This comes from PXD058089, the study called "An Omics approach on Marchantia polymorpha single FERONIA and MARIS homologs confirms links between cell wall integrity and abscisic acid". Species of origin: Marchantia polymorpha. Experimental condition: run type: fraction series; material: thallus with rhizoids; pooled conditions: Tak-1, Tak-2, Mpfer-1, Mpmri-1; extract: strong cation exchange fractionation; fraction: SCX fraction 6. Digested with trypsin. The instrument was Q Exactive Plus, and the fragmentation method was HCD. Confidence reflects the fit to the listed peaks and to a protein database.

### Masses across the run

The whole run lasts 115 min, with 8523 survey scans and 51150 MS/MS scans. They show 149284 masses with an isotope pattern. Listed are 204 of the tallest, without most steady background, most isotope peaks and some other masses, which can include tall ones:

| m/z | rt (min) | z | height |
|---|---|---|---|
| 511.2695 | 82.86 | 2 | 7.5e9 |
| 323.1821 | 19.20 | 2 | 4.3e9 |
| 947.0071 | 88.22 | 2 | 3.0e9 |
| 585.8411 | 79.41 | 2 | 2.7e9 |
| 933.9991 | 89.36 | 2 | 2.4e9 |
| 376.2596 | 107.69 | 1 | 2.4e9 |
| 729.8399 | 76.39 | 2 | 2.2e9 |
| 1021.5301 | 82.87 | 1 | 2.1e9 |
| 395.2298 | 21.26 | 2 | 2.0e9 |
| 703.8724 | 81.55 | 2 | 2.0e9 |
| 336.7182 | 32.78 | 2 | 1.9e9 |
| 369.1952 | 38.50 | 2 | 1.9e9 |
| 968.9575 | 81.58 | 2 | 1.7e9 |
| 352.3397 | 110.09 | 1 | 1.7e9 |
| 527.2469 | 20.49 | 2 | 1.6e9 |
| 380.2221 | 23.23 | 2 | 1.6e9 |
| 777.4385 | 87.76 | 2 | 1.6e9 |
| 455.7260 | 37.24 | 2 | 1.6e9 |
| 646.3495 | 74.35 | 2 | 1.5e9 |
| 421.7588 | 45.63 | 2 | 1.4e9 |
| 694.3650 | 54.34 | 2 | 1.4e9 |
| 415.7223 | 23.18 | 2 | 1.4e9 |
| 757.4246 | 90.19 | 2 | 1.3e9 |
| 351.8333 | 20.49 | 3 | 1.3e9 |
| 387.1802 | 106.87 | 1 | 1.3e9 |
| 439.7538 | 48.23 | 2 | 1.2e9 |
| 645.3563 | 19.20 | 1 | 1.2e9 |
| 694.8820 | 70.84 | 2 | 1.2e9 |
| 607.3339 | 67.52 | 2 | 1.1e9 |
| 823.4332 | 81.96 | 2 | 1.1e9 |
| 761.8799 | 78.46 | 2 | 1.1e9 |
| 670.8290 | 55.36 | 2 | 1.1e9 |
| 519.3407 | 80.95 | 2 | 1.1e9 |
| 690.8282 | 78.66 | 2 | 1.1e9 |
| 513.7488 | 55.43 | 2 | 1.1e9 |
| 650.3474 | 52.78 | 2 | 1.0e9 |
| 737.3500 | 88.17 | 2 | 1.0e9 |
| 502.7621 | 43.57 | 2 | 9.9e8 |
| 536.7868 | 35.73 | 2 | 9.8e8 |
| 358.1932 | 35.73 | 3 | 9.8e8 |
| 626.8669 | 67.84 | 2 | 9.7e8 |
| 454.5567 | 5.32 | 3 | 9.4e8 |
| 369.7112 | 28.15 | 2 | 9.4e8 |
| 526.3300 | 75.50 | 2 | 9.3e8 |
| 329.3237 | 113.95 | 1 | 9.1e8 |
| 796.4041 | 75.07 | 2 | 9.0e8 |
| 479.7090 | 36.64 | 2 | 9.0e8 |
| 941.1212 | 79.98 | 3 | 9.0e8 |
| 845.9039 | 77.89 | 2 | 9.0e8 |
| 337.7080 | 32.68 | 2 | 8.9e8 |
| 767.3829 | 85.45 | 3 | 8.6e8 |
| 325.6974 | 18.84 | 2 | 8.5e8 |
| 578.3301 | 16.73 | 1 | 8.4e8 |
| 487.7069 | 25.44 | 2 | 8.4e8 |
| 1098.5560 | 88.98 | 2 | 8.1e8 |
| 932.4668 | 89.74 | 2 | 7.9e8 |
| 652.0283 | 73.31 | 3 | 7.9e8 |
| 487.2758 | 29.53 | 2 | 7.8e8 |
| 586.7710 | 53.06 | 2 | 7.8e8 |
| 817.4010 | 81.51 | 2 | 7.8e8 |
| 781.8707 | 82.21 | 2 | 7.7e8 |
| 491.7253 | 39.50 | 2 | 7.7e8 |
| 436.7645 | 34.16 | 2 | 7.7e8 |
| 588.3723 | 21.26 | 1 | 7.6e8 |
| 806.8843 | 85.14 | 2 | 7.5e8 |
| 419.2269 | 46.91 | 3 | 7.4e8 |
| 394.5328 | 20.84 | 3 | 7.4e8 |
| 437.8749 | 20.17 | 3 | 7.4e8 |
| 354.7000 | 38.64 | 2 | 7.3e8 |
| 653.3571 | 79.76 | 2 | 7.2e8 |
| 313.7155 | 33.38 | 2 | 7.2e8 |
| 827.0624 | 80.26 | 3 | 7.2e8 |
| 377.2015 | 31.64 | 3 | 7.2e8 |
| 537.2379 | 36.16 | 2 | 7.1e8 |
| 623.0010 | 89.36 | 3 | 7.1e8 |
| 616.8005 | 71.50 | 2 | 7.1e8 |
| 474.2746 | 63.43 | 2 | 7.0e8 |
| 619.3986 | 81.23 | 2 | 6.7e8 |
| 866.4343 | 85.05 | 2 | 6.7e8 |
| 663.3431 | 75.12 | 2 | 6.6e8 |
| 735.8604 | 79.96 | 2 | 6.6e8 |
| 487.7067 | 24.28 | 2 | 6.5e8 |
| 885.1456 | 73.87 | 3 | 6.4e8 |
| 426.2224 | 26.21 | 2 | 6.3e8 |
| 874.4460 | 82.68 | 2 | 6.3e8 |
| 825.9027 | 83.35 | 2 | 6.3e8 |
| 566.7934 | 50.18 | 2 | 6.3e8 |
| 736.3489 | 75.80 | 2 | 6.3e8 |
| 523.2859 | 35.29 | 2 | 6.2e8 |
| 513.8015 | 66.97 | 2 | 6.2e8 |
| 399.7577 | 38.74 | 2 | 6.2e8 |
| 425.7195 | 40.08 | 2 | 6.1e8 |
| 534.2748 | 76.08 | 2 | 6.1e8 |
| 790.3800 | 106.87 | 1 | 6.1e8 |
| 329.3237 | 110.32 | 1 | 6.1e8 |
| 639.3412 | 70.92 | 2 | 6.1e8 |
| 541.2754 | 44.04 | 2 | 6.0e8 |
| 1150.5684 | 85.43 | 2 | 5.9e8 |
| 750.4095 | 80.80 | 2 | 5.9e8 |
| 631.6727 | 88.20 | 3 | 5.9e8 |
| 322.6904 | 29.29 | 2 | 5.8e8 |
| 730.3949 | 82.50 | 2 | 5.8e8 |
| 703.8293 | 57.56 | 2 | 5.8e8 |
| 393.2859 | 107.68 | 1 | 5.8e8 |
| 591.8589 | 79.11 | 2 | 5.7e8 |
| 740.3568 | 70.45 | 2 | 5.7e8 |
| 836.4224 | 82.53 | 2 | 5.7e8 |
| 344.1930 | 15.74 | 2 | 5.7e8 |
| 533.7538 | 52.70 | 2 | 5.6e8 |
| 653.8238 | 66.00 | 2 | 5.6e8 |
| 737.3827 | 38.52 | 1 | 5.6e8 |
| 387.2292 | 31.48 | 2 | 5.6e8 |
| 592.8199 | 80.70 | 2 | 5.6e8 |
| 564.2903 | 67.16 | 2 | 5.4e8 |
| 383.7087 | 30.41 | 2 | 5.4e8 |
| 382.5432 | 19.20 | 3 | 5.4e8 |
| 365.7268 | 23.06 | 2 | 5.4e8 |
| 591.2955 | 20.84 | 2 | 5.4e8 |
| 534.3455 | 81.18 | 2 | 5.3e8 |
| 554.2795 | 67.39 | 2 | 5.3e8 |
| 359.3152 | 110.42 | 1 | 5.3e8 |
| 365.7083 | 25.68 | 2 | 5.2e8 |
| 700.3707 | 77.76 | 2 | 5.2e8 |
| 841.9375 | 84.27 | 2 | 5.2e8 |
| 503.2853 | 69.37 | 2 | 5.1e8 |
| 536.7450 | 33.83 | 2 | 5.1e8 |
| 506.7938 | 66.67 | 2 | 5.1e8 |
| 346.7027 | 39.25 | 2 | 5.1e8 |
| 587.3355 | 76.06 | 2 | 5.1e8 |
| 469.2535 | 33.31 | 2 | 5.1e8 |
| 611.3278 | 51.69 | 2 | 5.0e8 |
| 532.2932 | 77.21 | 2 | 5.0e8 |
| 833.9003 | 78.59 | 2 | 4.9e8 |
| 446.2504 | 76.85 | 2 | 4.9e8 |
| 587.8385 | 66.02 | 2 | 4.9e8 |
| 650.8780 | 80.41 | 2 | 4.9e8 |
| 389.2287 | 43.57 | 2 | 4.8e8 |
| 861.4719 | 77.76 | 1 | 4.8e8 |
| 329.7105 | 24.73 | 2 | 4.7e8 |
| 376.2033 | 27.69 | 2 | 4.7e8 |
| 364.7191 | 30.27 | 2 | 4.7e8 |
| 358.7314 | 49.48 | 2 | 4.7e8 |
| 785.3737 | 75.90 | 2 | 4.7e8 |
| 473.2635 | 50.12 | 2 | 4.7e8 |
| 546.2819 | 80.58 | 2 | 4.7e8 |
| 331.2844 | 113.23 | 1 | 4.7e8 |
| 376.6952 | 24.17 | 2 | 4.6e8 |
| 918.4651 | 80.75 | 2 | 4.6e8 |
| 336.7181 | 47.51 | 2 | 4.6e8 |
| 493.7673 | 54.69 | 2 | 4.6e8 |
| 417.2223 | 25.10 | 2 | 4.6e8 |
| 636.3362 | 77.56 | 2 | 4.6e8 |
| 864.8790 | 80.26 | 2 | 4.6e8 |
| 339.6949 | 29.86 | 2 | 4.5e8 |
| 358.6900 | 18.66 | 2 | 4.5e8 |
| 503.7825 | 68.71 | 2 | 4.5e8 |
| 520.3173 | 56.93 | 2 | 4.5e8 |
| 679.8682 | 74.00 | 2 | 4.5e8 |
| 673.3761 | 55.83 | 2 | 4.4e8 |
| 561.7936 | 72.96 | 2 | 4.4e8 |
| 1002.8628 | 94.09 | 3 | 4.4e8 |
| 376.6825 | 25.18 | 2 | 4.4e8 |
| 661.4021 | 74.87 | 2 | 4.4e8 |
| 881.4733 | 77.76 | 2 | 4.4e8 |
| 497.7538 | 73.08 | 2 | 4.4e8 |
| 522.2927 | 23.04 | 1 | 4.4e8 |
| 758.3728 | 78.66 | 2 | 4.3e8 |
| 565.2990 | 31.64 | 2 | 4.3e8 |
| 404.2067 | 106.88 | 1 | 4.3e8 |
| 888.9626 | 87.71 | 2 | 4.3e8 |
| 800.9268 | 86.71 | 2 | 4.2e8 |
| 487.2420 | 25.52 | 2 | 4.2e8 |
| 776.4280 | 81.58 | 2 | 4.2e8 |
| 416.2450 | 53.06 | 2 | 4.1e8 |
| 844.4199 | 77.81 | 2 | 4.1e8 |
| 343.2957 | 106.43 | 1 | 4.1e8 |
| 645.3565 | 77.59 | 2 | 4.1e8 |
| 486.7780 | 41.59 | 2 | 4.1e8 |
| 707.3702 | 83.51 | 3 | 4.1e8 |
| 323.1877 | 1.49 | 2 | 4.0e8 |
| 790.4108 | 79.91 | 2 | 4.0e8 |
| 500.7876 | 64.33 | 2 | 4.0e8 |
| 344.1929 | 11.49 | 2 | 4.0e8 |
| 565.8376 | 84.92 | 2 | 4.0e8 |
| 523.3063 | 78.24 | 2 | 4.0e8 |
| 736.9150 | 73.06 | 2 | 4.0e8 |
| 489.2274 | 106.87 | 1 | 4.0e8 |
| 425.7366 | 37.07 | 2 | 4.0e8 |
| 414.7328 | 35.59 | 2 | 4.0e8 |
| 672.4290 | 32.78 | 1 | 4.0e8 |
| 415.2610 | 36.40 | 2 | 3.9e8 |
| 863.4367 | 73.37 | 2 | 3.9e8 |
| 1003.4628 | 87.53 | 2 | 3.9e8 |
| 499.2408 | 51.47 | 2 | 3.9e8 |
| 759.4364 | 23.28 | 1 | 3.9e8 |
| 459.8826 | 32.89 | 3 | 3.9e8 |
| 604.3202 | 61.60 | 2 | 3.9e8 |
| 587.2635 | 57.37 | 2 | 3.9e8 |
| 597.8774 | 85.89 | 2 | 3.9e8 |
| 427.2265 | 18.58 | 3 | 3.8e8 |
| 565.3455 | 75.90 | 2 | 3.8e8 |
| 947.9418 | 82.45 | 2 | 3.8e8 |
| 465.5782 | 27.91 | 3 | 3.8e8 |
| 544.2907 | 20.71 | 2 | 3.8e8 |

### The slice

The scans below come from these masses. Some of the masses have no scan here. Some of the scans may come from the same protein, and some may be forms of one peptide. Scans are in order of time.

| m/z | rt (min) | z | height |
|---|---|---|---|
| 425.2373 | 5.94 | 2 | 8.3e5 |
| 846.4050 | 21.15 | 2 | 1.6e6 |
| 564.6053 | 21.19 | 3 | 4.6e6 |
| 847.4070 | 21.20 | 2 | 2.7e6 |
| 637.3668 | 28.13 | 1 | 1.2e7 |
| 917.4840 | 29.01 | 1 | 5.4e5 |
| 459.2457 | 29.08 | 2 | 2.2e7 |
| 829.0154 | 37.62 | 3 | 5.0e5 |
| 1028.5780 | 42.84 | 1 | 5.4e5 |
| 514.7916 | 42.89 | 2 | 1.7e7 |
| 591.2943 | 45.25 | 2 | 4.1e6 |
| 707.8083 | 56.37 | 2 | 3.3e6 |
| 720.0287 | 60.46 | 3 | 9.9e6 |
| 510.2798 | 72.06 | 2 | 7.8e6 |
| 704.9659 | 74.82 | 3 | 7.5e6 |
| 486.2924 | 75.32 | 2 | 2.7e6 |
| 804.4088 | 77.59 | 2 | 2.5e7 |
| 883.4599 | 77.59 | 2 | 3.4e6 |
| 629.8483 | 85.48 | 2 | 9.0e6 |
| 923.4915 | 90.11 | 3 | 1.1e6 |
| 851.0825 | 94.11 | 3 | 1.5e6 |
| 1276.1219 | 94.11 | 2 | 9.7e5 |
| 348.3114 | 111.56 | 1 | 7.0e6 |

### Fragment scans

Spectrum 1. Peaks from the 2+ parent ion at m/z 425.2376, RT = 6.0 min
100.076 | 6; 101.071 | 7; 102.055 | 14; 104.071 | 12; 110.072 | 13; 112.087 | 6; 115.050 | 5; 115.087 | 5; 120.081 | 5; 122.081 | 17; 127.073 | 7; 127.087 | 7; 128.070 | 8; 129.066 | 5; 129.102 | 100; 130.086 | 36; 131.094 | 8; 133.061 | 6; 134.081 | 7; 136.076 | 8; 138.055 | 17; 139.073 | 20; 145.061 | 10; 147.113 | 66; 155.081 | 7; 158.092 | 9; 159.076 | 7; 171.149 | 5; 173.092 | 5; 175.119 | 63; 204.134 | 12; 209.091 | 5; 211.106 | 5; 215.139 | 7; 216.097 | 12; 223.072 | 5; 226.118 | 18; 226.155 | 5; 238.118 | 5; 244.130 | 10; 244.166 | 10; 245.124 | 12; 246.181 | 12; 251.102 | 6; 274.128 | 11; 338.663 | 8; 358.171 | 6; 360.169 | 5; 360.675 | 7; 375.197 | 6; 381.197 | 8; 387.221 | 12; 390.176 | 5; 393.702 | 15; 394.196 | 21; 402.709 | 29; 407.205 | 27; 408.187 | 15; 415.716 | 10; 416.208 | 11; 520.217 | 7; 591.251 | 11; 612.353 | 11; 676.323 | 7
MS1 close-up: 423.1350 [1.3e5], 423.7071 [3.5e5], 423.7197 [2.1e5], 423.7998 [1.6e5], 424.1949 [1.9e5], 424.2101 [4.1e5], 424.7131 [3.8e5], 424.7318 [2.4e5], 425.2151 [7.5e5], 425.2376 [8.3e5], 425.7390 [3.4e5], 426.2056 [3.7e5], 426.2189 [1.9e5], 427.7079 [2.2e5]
Proposed peptide: no confident match

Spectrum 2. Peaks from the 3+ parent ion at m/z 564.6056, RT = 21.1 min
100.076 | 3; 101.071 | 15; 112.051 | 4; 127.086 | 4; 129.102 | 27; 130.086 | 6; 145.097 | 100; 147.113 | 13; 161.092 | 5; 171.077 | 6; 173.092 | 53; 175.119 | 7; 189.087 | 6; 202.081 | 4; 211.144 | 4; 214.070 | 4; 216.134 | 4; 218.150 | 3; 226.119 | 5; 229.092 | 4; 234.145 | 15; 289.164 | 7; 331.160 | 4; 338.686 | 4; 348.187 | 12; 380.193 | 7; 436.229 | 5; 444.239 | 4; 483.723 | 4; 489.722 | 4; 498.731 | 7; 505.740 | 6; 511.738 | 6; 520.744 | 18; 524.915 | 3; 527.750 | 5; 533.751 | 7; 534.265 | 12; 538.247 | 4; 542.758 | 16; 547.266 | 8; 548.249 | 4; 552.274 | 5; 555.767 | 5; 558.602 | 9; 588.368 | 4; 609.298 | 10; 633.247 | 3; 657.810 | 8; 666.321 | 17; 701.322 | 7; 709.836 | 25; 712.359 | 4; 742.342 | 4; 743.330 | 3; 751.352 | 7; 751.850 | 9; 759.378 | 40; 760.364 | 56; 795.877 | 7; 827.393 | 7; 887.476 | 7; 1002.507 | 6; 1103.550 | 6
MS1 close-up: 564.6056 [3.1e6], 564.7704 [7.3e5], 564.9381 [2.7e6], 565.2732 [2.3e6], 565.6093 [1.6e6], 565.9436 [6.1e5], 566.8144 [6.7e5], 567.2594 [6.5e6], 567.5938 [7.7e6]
Proposed peptide: TATSNNTDKPQWNSK
Certainty: high, 99%
Protein: Phosphatidylserine decarboxylase proenzyme 2 (PSD2, A0A2R6WR80)
Peak assignments:
147.113	y1
234.145	y2
348.187	y3
534.265	y4
759.378	y6
380.193	y6^2+
887.476	y7
444.239	y7^2+
1002.507	y8
1103.550	y9
552.274	y9^2+
609.298	y10^2+
666.321	y11^2+
709.836	y12^2+
760.364	y13^2+
795.877	y14^2+
173.092	b2
129.102	y1-18
130.086	y1-17
216.134	y2-18
331.160	y3-17
742.342	y6-17
657.810	y11-17^2+
701.322	y12-17^2+
751.352	y13-18^2+
751.850	y13-17^2+
145.097	a2
558.602	parent-18^3+
161.092	internal-TS-28
171.077	internal-TS-18
189.087	internal-TS
202.081	internal-SN
226.119	internal-PQ
229.092	internal-NN
101.071	Imm-Q

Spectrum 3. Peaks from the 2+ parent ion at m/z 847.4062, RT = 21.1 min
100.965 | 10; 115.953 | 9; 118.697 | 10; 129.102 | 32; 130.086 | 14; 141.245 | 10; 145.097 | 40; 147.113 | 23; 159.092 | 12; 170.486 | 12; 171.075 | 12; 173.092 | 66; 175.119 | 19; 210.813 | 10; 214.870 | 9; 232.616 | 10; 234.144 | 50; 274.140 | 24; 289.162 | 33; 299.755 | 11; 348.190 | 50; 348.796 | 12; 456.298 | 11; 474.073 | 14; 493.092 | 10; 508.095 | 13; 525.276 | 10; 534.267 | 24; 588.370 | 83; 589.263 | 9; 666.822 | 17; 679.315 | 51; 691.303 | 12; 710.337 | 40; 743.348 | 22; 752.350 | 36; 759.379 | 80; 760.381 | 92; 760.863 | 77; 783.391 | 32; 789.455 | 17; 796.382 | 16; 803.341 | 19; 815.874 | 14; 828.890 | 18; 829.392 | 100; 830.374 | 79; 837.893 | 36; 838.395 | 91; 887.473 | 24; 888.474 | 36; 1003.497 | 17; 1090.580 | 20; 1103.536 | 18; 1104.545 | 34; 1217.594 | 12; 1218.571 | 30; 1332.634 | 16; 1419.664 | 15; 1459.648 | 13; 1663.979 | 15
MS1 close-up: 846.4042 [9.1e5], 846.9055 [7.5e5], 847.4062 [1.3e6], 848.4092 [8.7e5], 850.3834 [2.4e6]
Proposed peptide: TATSN(+0.98)NTDKPQWNSK selected as M+1
Certainty: low, 55%
Close rivals: TATSNN(+0.98)TDKPQWNSK selected as M+1 [very low, 35%]
Protein: Phosphatidylserine decarboxylase proenzyme 2 (PSD2, A0A2R6WR80)
Peak assignments under the best match:
147.113	y1
234.144	y2
348.190	y3
534.267	y4
759.379	y6
887.473	y7
1103.536	y9
1217.594	y10
1332.634	y11
666.822	y11^2+
1419.664	y12
710.337	y12^2+
760.863	y13^2+
796.382	y14^2+
173.092	b2
274.140	b3
691.303	b7
1459.648	b13
129.102	y1-18
130.086	y1-17
752.350	y13-17^2+
145.097	a2
837.893	parent-18^2+
838.395	parent-17^2+
159.092	Imm-W
760.381	y6 isotope
888.474	y7 isotope
1104.545	y9 isotope

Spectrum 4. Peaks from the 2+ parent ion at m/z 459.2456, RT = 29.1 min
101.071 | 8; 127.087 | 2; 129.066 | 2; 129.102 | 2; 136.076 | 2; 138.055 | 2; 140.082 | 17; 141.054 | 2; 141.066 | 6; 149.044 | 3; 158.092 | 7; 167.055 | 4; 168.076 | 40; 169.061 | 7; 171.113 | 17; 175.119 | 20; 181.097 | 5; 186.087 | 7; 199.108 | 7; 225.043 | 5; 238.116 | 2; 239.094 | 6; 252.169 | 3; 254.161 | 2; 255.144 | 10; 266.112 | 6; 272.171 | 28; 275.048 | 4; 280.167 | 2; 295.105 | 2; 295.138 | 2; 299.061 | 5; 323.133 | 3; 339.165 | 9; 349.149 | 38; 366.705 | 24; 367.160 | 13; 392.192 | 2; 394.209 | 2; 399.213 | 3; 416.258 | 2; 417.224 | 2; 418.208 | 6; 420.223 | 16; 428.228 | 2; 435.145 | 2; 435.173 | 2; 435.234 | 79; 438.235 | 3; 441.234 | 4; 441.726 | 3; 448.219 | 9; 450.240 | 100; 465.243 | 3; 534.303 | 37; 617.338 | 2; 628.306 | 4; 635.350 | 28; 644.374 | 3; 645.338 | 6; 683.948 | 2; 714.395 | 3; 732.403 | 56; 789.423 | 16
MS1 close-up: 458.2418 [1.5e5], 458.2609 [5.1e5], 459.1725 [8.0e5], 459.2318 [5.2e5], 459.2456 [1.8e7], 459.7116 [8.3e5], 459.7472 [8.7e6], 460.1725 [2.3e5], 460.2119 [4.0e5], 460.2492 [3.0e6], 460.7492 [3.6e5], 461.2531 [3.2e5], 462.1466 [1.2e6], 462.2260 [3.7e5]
Proposed peptide: QGPTVYPR
Certainty: high, 99%
Protein: 50S ribosomal protein 6, chloroplastic (Mp_4g21280, A0AAF6BC92)
Peak assignments:
175.119	y1
272.171	y2
435.234	y3
534.303	y4
635.350	y5
732.403	y6
366.705	y6^2+
789.423	y7
186.087	b2
254.161	y2-18
417.224	y3-18
418.208	y3-17
617.338	y5-18
714.395	y6-18
168.076	b2-18
169.061	b2-17
266.112	b3-17
367.160	b4-17
465.243	b5-18
628.306	b6-18
101.071	a1
158.092	a2
255.144	a3
450.240	parent-18^2+
171.113	internal-PT-28
181.097	internal-PT-18
199.108	internal-PT
136.076	Imm-Y

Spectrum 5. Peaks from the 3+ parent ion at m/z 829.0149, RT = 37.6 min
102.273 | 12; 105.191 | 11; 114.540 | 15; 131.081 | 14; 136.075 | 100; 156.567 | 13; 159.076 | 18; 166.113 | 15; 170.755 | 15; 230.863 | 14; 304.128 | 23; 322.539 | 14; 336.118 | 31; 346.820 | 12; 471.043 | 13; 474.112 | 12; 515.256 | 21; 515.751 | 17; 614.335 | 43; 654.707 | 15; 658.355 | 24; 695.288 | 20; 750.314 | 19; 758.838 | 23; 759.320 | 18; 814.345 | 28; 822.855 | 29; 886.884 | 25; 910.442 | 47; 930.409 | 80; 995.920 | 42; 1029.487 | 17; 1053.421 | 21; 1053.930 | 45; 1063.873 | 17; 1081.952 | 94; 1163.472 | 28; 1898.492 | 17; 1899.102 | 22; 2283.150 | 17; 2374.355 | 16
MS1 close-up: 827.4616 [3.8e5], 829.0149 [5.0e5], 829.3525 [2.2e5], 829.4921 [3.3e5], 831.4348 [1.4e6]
Proposed peptide: GTYGDMSQQQDEDGAQDTPERR selected as M+1
Certainty: fairly high, 90%
Protein: C2 domain-containing protein (AXG93_1860s1400, A0A176VER7)
Peak assignments:
166.113	y2^2+
658.355	y5
1029.487	y9
515.256	y9^2+
758.838	y13^2+
822.855	y14^2+
886.884	y15^2+
930.409	y16^2+
995.920	y17^2+
1053.421	y18^2+
1081.952	y19^2+
1163.472	y20^2+
159.076	b2
750.314	y13-17^2+
814.345	y14-17^2+
304.128	b3-18
131.081	a2
336.118	internal-YGD
136.075	Imm-Y
1053.930	y18^2+ isotope

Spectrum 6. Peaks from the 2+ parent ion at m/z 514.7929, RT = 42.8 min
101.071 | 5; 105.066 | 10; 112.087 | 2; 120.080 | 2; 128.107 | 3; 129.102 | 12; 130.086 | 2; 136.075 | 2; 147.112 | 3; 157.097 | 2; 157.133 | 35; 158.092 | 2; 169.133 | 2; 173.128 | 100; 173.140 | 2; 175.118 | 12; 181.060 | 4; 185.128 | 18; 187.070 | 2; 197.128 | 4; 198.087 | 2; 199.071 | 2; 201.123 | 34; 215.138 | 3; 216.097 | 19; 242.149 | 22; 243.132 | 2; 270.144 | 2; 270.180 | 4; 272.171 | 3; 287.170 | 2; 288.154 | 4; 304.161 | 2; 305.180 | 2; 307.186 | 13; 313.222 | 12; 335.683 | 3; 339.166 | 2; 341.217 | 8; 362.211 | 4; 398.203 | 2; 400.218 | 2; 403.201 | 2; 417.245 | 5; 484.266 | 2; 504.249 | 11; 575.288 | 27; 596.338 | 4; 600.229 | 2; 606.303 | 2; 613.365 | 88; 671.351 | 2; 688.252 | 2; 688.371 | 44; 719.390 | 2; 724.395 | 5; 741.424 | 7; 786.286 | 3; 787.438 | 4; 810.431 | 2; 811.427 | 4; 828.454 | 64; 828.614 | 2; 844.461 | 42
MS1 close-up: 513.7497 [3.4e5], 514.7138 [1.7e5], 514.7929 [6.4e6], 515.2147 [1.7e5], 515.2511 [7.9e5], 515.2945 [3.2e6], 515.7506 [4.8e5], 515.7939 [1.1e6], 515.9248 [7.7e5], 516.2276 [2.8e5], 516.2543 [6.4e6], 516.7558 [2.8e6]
Proposed peptide: AIGVLATNGGR
Certainty: fairly high, 90%
Protein: Alcohol dehydrogenase 4 (Mp_4g17380, A0AAF6BAU6)
Peak assignments:
175.118	y1
403.201	y4
504.249	y5
575.288	y6
688.371	y7
787.438	y8
844.461	y9
185.128	b2
242.149	b3
341.217	b4
158.092	y1-17
671.351	y7-17
335.683	y7-18^2+
157.133	a2
313.222	a4
270.180	internal-IGV
400.218	internal-LATN
112.087	Imm-R-17
Further peaks fit a co-eluting peptide: SISQPVLER, 2+, precursor 514.79. Ions: b2 201.123, b3 288.154, y2 304.161, y3 417.245, y5 613.365, y6 741.424, y7 828.454

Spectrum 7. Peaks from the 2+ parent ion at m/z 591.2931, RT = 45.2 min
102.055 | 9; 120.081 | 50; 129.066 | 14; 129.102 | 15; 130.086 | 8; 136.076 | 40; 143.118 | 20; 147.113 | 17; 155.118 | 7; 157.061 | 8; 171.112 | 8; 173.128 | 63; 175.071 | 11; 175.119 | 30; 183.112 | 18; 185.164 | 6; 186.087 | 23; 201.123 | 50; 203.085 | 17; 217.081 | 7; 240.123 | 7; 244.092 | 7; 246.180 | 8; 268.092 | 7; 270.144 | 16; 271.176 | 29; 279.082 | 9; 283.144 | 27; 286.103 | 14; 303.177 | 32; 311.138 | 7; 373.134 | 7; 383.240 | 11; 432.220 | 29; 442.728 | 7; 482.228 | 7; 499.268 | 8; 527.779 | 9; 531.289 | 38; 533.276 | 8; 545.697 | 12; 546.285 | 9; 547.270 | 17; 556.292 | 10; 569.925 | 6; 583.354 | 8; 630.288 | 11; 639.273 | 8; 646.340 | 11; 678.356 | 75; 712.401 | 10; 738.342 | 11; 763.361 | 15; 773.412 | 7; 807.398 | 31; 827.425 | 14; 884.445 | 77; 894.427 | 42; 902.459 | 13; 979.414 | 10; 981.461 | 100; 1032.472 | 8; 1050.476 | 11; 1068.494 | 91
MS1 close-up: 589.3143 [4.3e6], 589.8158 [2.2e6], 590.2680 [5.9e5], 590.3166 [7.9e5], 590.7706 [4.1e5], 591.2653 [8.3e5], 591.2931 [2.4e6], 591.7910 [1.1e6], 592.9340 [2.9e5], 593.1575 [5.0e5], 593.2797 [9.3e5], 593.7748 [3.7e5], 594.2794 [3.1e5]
Proposed peptide: ISSSEFVEQR
Certainty: high, 99%
Protein: RNA helicase (Mp_5g21170, A0AAF6BKN8)
Peak assignments:
175.119	y1
303.177	y2
432.220	y3
531.289	y4
678.356	y5
807.398	y6
894.427	y7
981.461	y8
1068.494	y9
201.123	b2
482.228	y8-18^2+
1050.476	y9-18
183.112	b2-18
270.144	b3-18
173.128	a2
157.061	internal-SS-18
175.071	internal-SS
217.081	internal-SE
102.055	Imm-E
120.081	Imm-F

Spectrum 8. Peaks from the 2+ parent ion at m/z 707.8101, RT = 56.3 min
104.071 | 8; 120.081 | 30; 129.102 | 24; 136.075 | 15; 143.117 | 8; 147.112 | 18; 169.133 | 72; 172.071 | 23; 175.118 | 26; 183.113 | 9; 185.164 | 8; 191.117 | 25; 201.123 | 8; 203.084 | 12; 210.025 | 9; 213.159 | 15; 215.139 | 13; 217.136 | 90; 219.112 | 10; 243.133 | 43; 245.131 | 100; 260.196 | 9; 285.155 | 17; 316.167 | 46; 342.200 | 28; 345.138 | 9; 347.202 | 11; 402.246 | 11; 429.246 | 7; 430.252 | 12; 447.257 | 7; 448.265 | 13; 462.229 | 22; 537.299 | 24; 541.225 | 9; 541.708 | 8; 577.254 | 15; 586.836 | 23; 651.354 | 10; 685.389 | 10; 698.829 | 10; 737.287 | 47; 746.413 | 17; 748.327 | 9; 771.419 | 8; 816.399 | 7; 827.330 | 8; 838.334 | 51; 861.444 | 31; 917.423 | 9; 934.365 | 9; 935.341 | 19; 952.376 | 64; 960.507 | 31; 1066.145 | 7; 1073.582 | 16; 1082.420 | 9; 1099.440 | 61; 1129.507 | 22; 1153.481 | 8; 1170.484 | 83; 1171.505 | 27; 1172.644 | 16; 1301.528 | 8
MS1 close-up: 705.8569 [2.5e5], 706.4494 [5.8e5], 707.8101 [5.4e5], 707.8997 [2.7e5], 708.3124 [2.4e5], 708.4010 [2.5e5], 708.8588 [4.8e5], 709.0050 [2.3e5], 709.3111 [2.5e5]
Proposed peptide: LMAFNTC(+57.02)DDATR
Certainty: high, 99%
Protein: Phosphatidylserine decarboxylase proenzyme 2 (PSD2, A0A2R6WR80)
Peak assignments:
175.118	y1
347.202	y3
462.229	y4
577.254	y5
737.287	y6
838.334	y7
952.376	y8
1099.440	y9
1170.484	y10
1301.528	y11
245.131	b2
316.167	b3
934.365	y8-18
935.341	y8-17
1082.420	y9-17
541.225	y9-18^2+
541.708	y9-17^2+
217.136	a2
191.117	internal-AF-28
203.084	internal-MA
219.112	internal-AF
120.081	Imm-F

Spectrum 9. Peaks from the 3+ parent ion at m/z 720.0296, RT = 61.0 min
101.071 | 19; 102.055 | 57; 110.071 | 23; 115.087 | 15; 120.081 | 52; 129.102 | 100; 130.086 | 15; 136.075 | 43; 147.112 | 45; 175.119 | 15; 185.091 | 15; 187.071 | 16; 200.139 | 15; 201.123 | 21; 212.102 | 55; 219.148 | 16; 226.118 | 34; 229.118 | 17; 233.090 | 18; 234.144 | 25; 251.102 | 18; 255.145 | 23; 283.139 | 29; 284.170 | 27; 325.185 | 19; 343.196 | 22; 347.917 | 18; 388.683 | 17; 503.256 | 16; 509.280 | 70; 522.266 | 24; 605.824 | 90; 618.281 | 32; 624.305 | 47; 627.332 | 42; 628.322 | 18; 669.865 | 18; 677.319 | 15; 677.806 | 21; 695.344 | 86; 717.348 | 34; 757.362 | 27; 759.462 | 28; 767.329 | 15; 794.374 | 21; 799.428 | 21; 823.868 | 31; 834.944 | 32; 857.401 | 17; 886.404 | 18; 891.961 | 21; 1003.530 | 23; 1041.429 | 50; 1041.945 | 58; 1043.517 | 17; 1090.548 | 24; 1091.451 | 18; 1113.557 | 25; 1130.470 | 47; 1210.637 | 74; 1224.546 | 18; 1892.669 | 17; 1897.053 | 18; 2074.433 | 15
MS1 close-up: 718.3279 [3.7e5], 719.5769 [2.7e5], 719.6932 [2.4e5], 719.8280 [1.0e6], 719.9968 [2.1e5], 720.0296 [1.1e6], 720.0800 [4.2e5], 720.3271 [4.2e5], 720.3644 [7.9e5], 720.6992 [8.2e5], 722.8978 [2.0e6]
Proposed peptide: YDPNASTAKPPSLVVDEQAR
Certainty: fairly high, 90%
Protein: C2 domain-containing protein (AXG93_1860s1400, A0A176VER7)
Peak assignments:
175.119	y1
503.256	y4
618.281	y5
717.348	y6
1210.637	y11
605.824	y11^2+
669.865	y12^2+
799.428	y15^2+
834.944	y16^2+
891.961	y17^2+
627.332	y18^3+
251.102	a2
283.139	internal-PNA
101.071	Imm-Q
102.055	Imm-E
136.075	Imm-Y
Further peaks fit a co-eluting peptide: DKVGEVEEEDVIDGHADDEVADGPAHK, 4+, precursor 719.58. Ions: y1 147.112, y2 284.170, b3 343.196, y5 509.280, y6 624.305, b6 628.322, y7 695.344, y12 1224.546

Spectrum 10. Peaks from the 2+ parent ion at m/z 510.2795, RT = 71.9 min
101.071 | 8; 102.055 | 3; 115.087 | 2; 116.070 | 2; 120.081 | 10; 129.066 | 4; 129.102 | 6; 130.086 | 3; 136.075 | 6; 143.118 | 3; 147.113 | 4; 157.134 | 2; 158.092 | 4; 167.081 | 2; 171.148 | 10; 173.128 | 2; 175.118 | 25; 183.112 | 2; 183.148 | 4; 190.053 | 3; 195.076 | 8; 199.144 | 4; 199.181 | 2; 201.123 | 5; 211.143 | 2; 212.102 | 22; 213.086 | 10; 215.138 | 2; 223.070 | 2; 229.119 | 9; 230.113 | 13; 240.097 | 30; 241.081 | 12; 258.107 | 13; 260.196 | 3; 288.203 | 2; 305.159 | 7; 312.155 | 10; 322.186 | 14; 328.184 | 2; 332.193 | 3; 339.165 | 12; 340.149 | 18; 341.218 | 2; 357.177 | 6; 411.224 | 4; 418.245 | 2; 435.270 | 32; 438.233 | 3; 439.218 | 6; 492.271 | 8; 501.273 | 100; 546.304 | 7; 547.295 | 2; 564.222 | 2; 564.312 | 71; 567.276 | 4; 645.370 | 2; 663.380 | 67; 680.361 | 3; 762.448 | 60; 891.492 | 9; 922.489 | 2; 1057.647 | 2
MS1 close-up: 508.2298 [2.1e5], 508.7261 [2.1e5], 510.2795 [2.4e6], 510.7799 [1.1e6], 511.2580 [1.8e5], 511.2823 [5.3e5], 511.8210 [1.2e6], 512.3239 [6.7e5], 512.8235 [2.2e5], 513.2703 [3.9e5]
Proposed peptide: QEVVELFR
Certainty: high, 99%
Protein: Alcohol dehydrogenase 4 (Mp_4g17380, A0AAF6BAU6)
Peak assignments:
175.118	y1
322.186	y2
435.270	y3
564.312	y4
663.380	y5
332.193	y5^2+
762.448	y6
891.492	y7
258.107	b2
357.177	b3
158.092	y1-17
305.159	y2-17
418.245	y3-17
546.304	y4-18
645.370	y5-18
240.097	b2-18
241.081	b2-17
339.165	b3-18
340.149	b3-17
438.233	b4-18
439.218	b4-17
567.276	b5-18
680.361	b6-18
101.071	a1
230.113	a2
501.273	parent-18^2+
171.148	internal-VV-28
199.144	internal-VV
201.123	internal-EV-28
229.119	internal-EV
328.184	internal-EVV
102.055	Imm-E
120.081	Imm-F

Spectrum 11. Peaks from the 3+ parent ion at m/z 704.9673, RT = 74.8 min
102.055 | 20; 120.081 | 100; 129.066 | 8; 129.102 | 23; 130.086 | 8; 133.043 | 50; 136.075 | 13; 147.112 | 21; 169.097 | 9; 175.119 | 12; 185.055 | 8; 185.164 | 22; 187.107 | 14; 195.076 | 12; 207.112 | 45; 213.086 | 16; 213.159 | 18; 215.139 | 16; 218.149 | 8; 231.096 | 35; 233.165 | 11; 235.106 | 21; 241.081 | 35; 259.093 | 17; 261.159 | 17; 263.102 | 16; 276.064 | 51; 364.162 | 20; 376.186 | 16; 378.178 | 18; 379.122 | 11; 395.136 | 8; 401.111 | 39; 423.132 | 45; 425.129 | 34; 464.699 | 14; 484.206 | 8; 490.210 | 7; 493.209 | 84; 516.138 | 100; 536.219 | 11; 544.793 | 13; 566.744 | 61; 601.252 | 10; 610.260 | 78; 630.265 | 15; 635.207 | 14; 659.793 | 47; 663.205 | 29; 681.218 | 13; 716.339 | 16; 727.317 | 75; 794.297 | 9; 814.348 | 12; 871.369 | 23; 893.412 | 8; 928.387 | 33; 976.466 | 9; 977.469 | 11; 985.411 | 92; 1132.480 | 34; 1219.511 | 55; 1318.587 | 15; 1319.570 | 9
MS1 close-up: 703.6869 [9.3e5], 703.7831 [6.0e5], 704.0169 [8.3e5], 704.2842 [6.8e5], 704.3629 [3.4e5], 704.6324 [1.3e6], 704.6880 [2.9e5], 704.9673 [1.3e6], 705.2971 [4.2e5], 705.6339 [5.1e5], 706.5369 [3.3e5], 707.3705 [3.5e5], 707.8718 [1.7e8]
Proposed peptide: EEC(+57.02)DFIVSFGGGSPHDC(+57.02)AK selected as M+1
Certainty: high, 99%
Protein: Alcohol dehydrogenase 4 (Mp_4g17380, A0AAF6BAU6)
Peak assignments:
147.112	y1
218.149	y2
378.178	y3
493.209	y4
630.265	y5
727.317	y6
364.162	y6^2+
814.348	y7
871.369	y8
928.387	y9
464.699	y9^2+
985.411	y10
1132.480	y11
566.744	y11^2+
1219.511	y12
610.260	y12^2+
1318.587	y13
659.793	y13^2+
716.339	y14^2+
259.093	b2
681.218	b5
794.297	b6
129.102	y1-18
130.086	y1-17
484.206	y10-18^2+
601.252	y12-18^2+
241.081	b2-18
401.111	b3-18
516.138	b4-18
663.205	b5-18
102.055	a1
231.096	a2
169.097	internal-VS-18
185.164	internal-IV-28
187.107	internal-VS
207.112	internal-SF-28
213.159	internal-IV
233.165	internal-FI-28
235.106	internal-SF
261.159	internal-FI
263.102	internal-DF
276.064	internal-C(+57.02)D
376.186	internal-DFI
423.132	internal-C(+57.02)DF
536.219	internal-C(+57.02)DFI
120.081	Imm-F
133.043	Imm-C(cam)

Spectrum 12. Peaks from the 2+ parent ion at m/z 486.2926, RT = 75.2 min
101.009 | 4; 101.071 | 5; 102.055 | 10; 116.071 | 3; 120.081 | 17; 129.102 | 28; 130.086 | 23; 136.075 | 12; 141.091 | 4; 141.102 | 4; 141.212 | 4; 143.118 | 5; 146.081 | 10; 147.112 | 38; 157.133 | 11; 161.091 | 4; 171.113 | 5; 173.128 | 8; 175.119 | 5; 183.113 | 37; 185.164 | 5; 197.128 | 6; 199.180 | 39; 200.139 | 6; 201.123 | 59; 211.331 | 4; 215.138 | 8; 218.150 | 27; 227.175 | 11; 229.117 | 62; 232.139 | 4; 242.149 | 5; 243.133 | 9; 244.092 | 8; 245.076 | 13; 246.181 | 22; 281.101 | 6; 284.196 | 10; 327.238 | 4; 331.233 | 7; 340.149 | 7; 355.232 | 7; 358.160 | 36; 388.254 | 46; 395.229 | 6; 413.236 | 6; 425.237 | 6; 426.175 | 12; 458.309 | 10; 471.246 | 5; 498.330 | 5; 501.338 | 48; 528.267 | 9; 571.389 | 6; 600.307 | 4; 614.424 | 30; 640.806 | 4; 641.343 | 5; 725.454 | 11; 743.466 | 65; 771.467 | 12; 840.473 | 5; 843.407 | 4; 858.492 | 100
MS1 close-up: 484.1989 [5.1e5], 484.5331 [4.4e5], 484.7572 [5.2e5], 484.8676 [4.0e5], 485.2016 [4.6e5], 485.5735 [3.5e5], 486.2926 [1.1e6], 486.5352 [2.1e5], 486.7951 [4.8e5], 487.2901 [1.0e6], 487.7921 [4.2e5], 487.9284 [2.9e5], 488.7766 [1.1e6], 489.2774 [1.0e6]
Proposed peptide: LDELLGLAK
Certainty: high, 99%
Protein: C2 domain-containing protein (AXG93_1860s1400, A0A176VER7)
Peak assignments:
147.112	y1
218.150	y2
331.233	y3
388.254	y4
501.338	y5
614.424	y6
743.466	y7
858.492	y8
229.117	b2
358.160	b3
471.246	b4
641.343	b6
129.102	y1-18
130.086	y1-17
200.139	y2-18
725.454	y7-18
840.473	y8-18
340.149	b3-18
201.123	a2
143.118	internal-LG-28
171.113	internal-LG
199.180	internal-LL-28
215.138	internal-EL-28
227.175	internal-LL
242.149	internal-GLA
243.133	internal-EL
245.076	internal-DE
284.196	internal-LLG
355.232	internal-LGLA
413.236	internal-ELLG
102.055	Imm-E

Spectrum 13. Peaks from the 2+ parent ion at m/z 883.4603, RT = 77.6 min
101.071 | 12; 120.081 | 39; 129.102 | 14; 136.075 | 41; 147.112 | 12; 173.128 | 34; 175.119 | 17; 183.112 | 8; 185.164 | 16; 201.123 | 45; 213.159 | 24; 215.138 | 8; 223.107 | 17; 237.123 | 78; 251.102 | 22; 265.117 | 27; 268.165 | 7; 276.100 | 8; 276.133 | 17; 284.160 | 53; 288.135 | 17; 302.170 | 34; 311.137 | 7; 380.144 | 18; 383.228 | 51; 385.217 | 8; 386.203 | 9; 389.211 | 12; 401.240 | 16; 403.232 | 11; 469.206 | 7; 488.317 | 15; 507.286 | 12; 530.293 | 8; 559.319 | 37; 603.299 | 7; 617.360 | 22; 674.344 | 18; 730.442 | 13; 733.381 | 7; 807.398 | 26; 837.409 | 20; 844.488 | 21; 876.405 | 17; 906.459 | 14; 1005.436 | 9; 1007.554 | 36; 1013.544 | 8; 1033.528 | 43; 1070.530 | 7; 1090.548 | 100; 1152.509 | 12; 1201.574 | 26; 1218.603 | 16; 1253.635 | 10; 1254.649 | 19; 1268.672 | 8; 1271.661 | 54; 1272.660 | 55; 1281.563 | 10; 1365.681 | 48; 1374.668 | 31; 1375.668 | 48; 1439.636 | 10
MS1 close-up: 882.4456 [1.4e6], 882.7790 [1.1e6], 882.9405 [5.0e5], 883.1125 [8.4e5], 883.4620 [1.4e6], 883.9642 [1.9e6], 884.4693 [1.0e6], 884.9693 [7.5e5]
Proposed peptide: SITVFQGPVYDGVQQK
Certainty: high, 99%
Protein: C2 domain-containing protein (AXG93_1860s1400, A0A176VER7)
Peak assignments:
147.112	y1
403.232	y3
559.319	y5
674.344	y6
837.409	y7
1033.528	y9
1090.548	y10
1218.603	y11
1365.681	y12
201.123	b2
302.170	b3
401.240	b4
733.381	b7
129.102	y1-18
385.217	y3-18
386.203	y3-17
1201.574	y11-17
183.112	b2-18
284.160	b3-18
383.228	b4-18
530.293	b5-18
173.128	a2
215.138	internal-IT
276.133	internal-FQ
101.071	Imm-Q
120.081	Imm-F
136.075	Imm-Y

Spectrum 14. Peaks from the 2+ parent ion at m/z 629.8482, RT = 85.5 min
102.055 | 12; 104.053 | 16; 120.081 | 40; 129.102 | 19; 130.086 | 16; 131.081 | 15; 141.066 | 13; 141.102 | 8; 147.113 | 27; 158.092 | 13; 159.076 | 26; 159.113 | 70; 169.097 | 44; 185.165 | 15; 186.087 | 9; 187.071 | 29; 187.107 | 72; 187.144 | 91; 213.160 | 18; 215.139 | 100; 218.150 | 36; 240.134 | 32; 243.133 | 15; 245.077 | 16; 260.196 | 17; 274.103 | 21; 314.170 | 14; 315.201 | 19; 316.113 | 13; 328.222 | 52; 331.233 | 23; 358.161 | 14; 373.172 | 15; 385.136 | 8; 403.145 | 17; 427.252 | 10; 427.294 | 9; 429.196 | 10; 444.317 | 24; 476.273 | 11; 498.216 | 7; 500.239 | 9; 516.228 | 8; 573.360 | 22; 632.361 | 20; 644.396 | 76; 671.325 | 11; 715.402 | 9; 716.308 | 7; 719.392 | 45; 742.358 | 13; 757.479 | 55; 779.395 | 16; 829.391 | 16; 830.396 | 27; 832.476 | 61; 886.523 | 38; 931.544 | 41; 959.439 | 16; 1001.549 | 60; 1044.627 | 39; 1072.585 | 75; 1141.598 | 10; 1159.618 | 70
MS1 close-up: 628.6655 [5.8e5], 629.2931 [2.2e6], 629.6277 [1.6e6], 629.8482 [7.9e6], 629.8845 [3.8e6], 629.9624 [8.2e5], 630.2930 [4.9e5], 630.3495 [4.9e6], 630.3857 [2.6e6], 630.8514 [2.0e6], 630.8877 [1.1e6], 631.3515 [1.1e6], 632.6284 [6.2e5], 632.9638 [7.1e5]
Proposed peptide: VSADELAELIAK
Certainty: high, 99%
Protein: Phosphatidylserine decarboxylase proenzyme 2 (PSD2, A0A2R6WR80)
Peak assignments:
147.113	y1
218.150	y2
331.233	y3
444.317	y4
573.360	y5
644.396	y6
757.479	y7
886.523	y8
1001.549	y9
1072.585	y10
1159.618	y11
187.107	b2
373.172	b4
129.102	y1-18
130.086	y1-17
427.294	y4-17
1141.598	y11-18
169.097	b2-18
240.134	b3-18
159.113	a2
131.081	internal-SA-28
141.066	internal-SA-18
159.076	internal-SA
187.071	internal-AD
243.133	internal-EL
245.077	internal-DE
274.103	internal-SAD
314.170	internal-ELA
316.113	internal-ADE
358.161	internal-DEL
403.145	internal-SADE
427.252	internal-LAEL
429.196	internal-ADEL
102.055	Imm-E
Further peaks fit a co-eluting peptide: TLLVLSGVTDLK, 2+, precursor 629.88. Ions: b2 215.139, y2 260.196, b3 328.222, y4 476.273, y6 632.361, y7 719.392, y8 832.476, y9 931.544, y10 1044.627

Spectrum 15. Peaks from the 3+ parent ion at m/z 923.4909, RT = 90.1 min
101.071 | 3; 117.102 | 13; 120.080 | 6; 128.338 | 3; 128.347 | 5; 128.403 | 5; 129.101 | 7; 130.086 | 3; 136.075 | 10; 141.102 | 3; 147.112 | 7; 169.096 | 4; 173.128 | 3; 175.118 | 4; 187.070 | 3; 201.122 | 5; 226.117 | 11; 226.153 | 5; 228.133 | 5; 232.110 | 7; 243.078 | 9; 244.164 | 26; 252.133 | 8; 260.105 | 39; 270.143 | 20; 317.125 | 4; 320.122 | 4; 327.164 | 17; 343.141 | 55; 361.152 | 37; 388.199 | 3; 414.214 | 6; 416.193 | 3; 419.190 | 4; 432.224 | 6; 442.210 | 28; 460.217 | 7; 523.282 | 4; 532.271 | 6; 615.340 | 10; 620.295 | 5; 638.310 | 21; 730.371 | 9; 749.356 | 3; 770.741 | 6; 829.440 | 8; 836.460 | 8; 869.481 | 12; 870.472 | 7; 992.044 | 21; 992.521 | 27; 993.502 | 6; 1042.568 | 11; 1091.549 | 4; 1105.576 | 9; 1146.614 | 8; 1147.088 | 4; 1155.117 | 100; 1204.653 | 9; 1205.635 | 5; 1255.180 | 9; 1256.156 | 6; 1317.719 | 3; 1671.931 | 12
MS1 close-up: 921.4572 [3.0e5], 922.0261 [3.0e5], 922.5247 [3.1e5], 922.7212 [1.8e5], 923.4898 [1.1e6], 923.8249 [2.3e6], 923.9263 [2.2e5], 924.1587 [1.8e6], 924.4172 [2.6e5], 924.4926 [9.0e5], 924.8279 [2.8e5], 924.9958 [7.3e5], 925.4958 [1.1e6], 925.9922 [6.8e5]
Proposed peptide: VC(+57.02)TVPQTPVDPLKDIIYVDGNSLPK
Certainty: high, 99%
Protein: RNA-binding S4 domain-containing protein (AXG93_522s1040, A0A176VVI9)
Peak assignments:
147.112	y1
244.164	y2
615.340	y6
730.371	y7
829.440	y8
992.521	y9
1105.576	y10
1671.931	y15
836.460	y15^2+
992.044	y18^2+
1042.568	y19^2+
1155.117	y21^2+
1204.653	y22^2+
1255.180	y23^2+
260.105	b2
361.152	b3
460.217	b4
129.101	y1-18
130.086	y1-17
226.153	y2-18
1146.614	y21-17^2+
343.141	b3-18
442.210	b4-18
232.110	a2
432.224	a4
173.128	internal-TV-28
201.122	internal-TV
226.117	internal-PQ
327.164	internal-PQT
523.282	internal-PQTPV
638.310	internal-PQTPVD
101.071	Imm-Q
136.075	Imm-Y

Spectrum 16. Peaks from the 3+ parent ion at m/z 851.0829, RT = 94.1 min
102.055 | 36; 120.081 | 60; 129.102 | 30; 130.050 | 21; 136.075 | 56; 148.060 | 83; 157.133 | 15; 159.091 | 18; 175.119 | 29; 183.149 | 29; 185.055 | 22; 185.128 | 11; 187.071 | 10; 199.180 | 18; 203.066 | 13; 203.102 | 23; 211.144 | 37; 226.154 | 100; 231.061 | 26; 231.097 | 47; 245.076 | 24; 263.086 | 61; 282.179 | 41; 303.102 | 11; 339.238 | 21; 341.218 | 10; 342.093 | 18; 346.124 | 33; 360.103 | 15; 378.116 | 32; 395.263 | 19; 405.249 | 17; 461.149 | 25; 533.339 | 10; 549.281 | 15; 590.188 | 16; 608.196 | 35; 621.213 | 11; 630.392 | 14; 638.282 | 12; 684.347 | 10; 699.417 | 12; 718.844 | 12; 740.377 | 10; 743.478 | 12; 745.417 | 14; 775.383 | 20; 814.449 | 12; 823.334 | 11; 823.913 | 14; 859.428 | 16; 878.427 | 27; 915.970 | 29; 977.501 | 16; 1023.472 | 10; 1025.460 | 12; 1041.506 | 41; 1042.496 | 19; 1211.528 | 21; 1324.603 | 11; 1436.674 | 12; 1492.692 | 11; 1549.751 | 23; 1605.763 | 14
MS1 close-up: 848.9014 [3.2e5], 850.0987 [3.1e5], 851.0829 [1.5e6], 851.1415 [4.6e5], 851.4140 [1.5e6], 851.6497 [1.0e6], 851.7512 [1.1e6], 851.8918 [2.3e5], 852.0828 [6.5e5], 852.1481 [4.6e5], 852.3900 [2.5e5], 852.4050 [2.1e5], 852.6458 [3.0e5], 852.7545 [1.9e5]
Proposed peptide: LPKPPPIWGFDN(+0.98)GEPLAITEDDE
Certainty: fairly high, 90%
Protein: 50S ribosomal protein 6, chloroplastic (Mp_4g21280, A0AAF6BC92)
Peak assignments:
148.060	y1
263.086	y2
378.116	y3
608.196	y5
211.144	b2
339.238	b3
533.339	b5
630.392	b6
743.478	b7
1549.751	b14
775.383	b14^2+
823.913	b15^2+
915.970	b17^2+
130.050	y1-18
245.076	y2-18
360.103	y3-18
590.188	y5-18
183.149	a2
282.179	internal-PLA
346.124	internal-TED
395.263	internal-PLAI
405.249	internal-PPPI
461.149	internal-TEDD
102.055	Imm-E
120.081	Imm-F
159.091	Imm-W

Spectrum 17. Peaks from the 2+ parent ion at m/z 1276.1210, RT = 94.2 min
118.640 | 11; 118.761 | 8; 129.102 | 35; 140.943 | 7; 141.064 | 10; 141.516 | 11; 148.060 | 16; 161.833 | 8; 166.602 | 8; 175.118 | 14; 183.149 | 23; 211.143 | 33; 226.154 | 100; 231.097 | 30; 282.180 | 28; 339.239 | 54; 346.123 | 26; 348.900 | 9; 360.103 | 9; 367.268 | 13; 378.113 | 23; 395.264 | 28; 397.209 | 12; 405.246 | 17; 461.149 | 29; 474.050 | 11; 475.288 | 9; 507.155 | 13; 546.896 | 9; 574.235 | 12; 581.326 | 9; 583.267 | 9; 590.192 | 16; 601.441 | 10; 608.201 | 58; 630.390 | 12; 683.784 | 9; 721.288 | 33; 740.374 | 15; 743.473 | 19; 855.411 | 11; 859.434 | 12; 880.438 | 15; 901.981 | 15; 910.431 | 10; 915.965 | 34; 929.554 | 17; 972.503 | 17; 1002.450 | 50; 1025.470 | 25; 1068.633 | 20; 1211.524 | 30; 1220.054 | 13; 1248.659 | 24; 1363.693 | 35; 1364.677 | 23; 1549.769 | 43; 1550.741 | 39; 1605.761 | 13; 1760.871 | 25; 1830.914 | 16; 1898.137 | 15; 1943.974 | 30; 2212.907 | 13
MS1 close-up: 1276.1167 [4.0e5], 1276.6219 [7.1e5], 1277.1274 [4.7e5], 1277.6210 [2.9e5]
The same neutral mass as scan 16, in a different charge state and at about the same time. Shared peaks include that scan's b3, b6, b7, b14, b17^2+, y1, y3 and y5.
Proposed peptide: LPKPPPIWGFDN(+0.98)GEPLAITEDDE
Certainty: high, 99%
Protein: 50S ribosomal protein 6, chloroplastic (Mp_4g21280, A0AAF6BC92)
Peak assignments:
148.060	y1
378.113	y3
507.155	y4
608.201	y5
721.288	y6
1002.450	y9
211.143	b2
339.239	b3
630.390	b6
743.473	b7
929.554	b8
1248.659	b11
1363.693	b12
1549.769	b14
880.438	b16^2+
1830.914	b17
915.965	b17^2+
1943.974	b18
972.503	b18^2+
360.103	y3-18
590.192	y5-18
183.149	a2
226.154	internal-PK
231.097	internal-TE
282.180	internal-PLA
346.123	internal-TED
395.264	internal-PLAI
405.246	internal-PPPI
461.149	internal-TEDD

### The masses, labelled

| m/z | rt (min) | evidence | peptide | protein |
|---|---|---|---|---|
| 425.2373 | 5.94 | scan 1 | unknown | - |
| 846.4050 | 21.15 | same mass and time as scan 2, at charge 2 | TATSNNTDKPQWNSK | PSD2 |
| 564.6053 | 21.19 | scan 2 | TATSNNTDKPQWNSK | PSD2 |
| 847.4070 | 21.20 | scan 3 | TATSN(+0.98)NTDKPQWNSK selected as M+1 (uncertain) | PSD2 |
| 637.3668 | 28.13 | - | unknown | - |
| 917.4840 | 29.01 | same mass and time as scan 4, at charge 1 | QGPTVYPR | 50S ribosomal protein 6, chloroplastic (A0AAF6BC92) |
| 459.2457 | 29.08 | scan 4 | QGPTVYPR | 50S ribosomal protein 6, chloroplastic (A0AAF6BC92) |
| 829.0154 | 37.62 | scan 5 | GTYGDMSQQQDEDGAQDTPERR selected as M+1 | C2 domain-containing protein (A0A176VER7) |
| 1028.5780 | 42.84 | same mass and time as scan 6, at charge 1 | AIGVLATNGGR | Alcohol dehydrogenase 4 (A0AAF6BAU6) |
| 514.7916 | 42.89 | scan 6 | AIGVLATNGGR | Alcohol dehydrogenase 4 (A0AAF6BAU6) |
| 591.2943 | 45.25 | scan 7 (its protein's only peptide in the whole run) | ISSSEFVEQR | RNA helicase (A0AAF6BKN8) (rests on one peptide) |
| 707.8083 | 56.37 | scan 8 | LMAFNTC(+57.02)DDATR | PSD2 |
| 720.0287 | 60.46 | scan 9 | YDPNASTAKPPSLVVDEQAR | C2 domain-containing protein (A0A176VER7) |
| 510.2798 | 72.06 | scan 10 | QEVVELFR | Alcohol dehydrogenase 4 (A0AAF6BAU6) |
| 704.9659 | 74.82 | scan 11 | EEC(+57.02)DFIVSFGGGSPHDC(+57.02)AK selected as M+1 | Alcohol dehydrogenase 4 (A0AAF6BAU6) |
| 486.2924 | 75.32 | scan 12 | LDELLGLAK | C2 domain-containing protein (A0A176VER7) |
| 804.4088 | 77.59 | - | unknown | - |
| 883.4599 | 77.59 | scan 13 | SITVFQGPVYDGVQQK | C2 domain-containing protein (A0A176VER7) |
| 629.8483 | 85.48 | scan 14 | VSADELAELIAK | PSD2 |
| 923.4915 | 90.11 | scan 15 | VC(+57.02)TVPQTPVDPLKDIIYVDGNSLPK | RNA-binding S4 domain-containing protein (A0A176VVI9) |
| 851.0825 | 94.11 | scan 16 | LPKPPPIWGFDN(+0.98)GEPLAITEDDE | 50S ribosomal protein 6, chloroplastic (A0AAF6BC92) |
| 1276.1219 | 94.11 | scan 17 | LPKPPPIWGFDN(+0.98)GEPLAITEDDE | 50S ribosomal protein 6, chloroplastic (A0AAF6BC92) |
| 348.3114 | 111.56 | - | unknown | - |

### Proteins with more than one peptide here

- Scans 2, 3, 8 and 14: 3 peptides of Phosphatidylserine decarboxylase proenzyme 2 (PSD2, A0A2R6WR80). These scans cover residues 96-110, 244-255 and 461-472 of its 698 residues.
- Scans 4, 16 and 17: 2 peptides of 50S ribosomal protein 6, chloroplastic (Mp_4g21280, A0AAF6BC92). These scans cover residues 65-95 of its 95 residues.
- Scans 5, 9, 12 and 13: 4 peptides of C2 domain-containing protein (AXG93_1860s1400, A0A176VER7). These scans cover residues 86-94, 153-172, 174-195 and 551-566 of its 683 residues.
- Scans 6, 10 and 11: 3 peptides of Alcohol dehydrogenase 4 (Mp_4g17380, A0AAF6BAU6). These scans cover residues 198-227 and 484-491 of its 496 residues.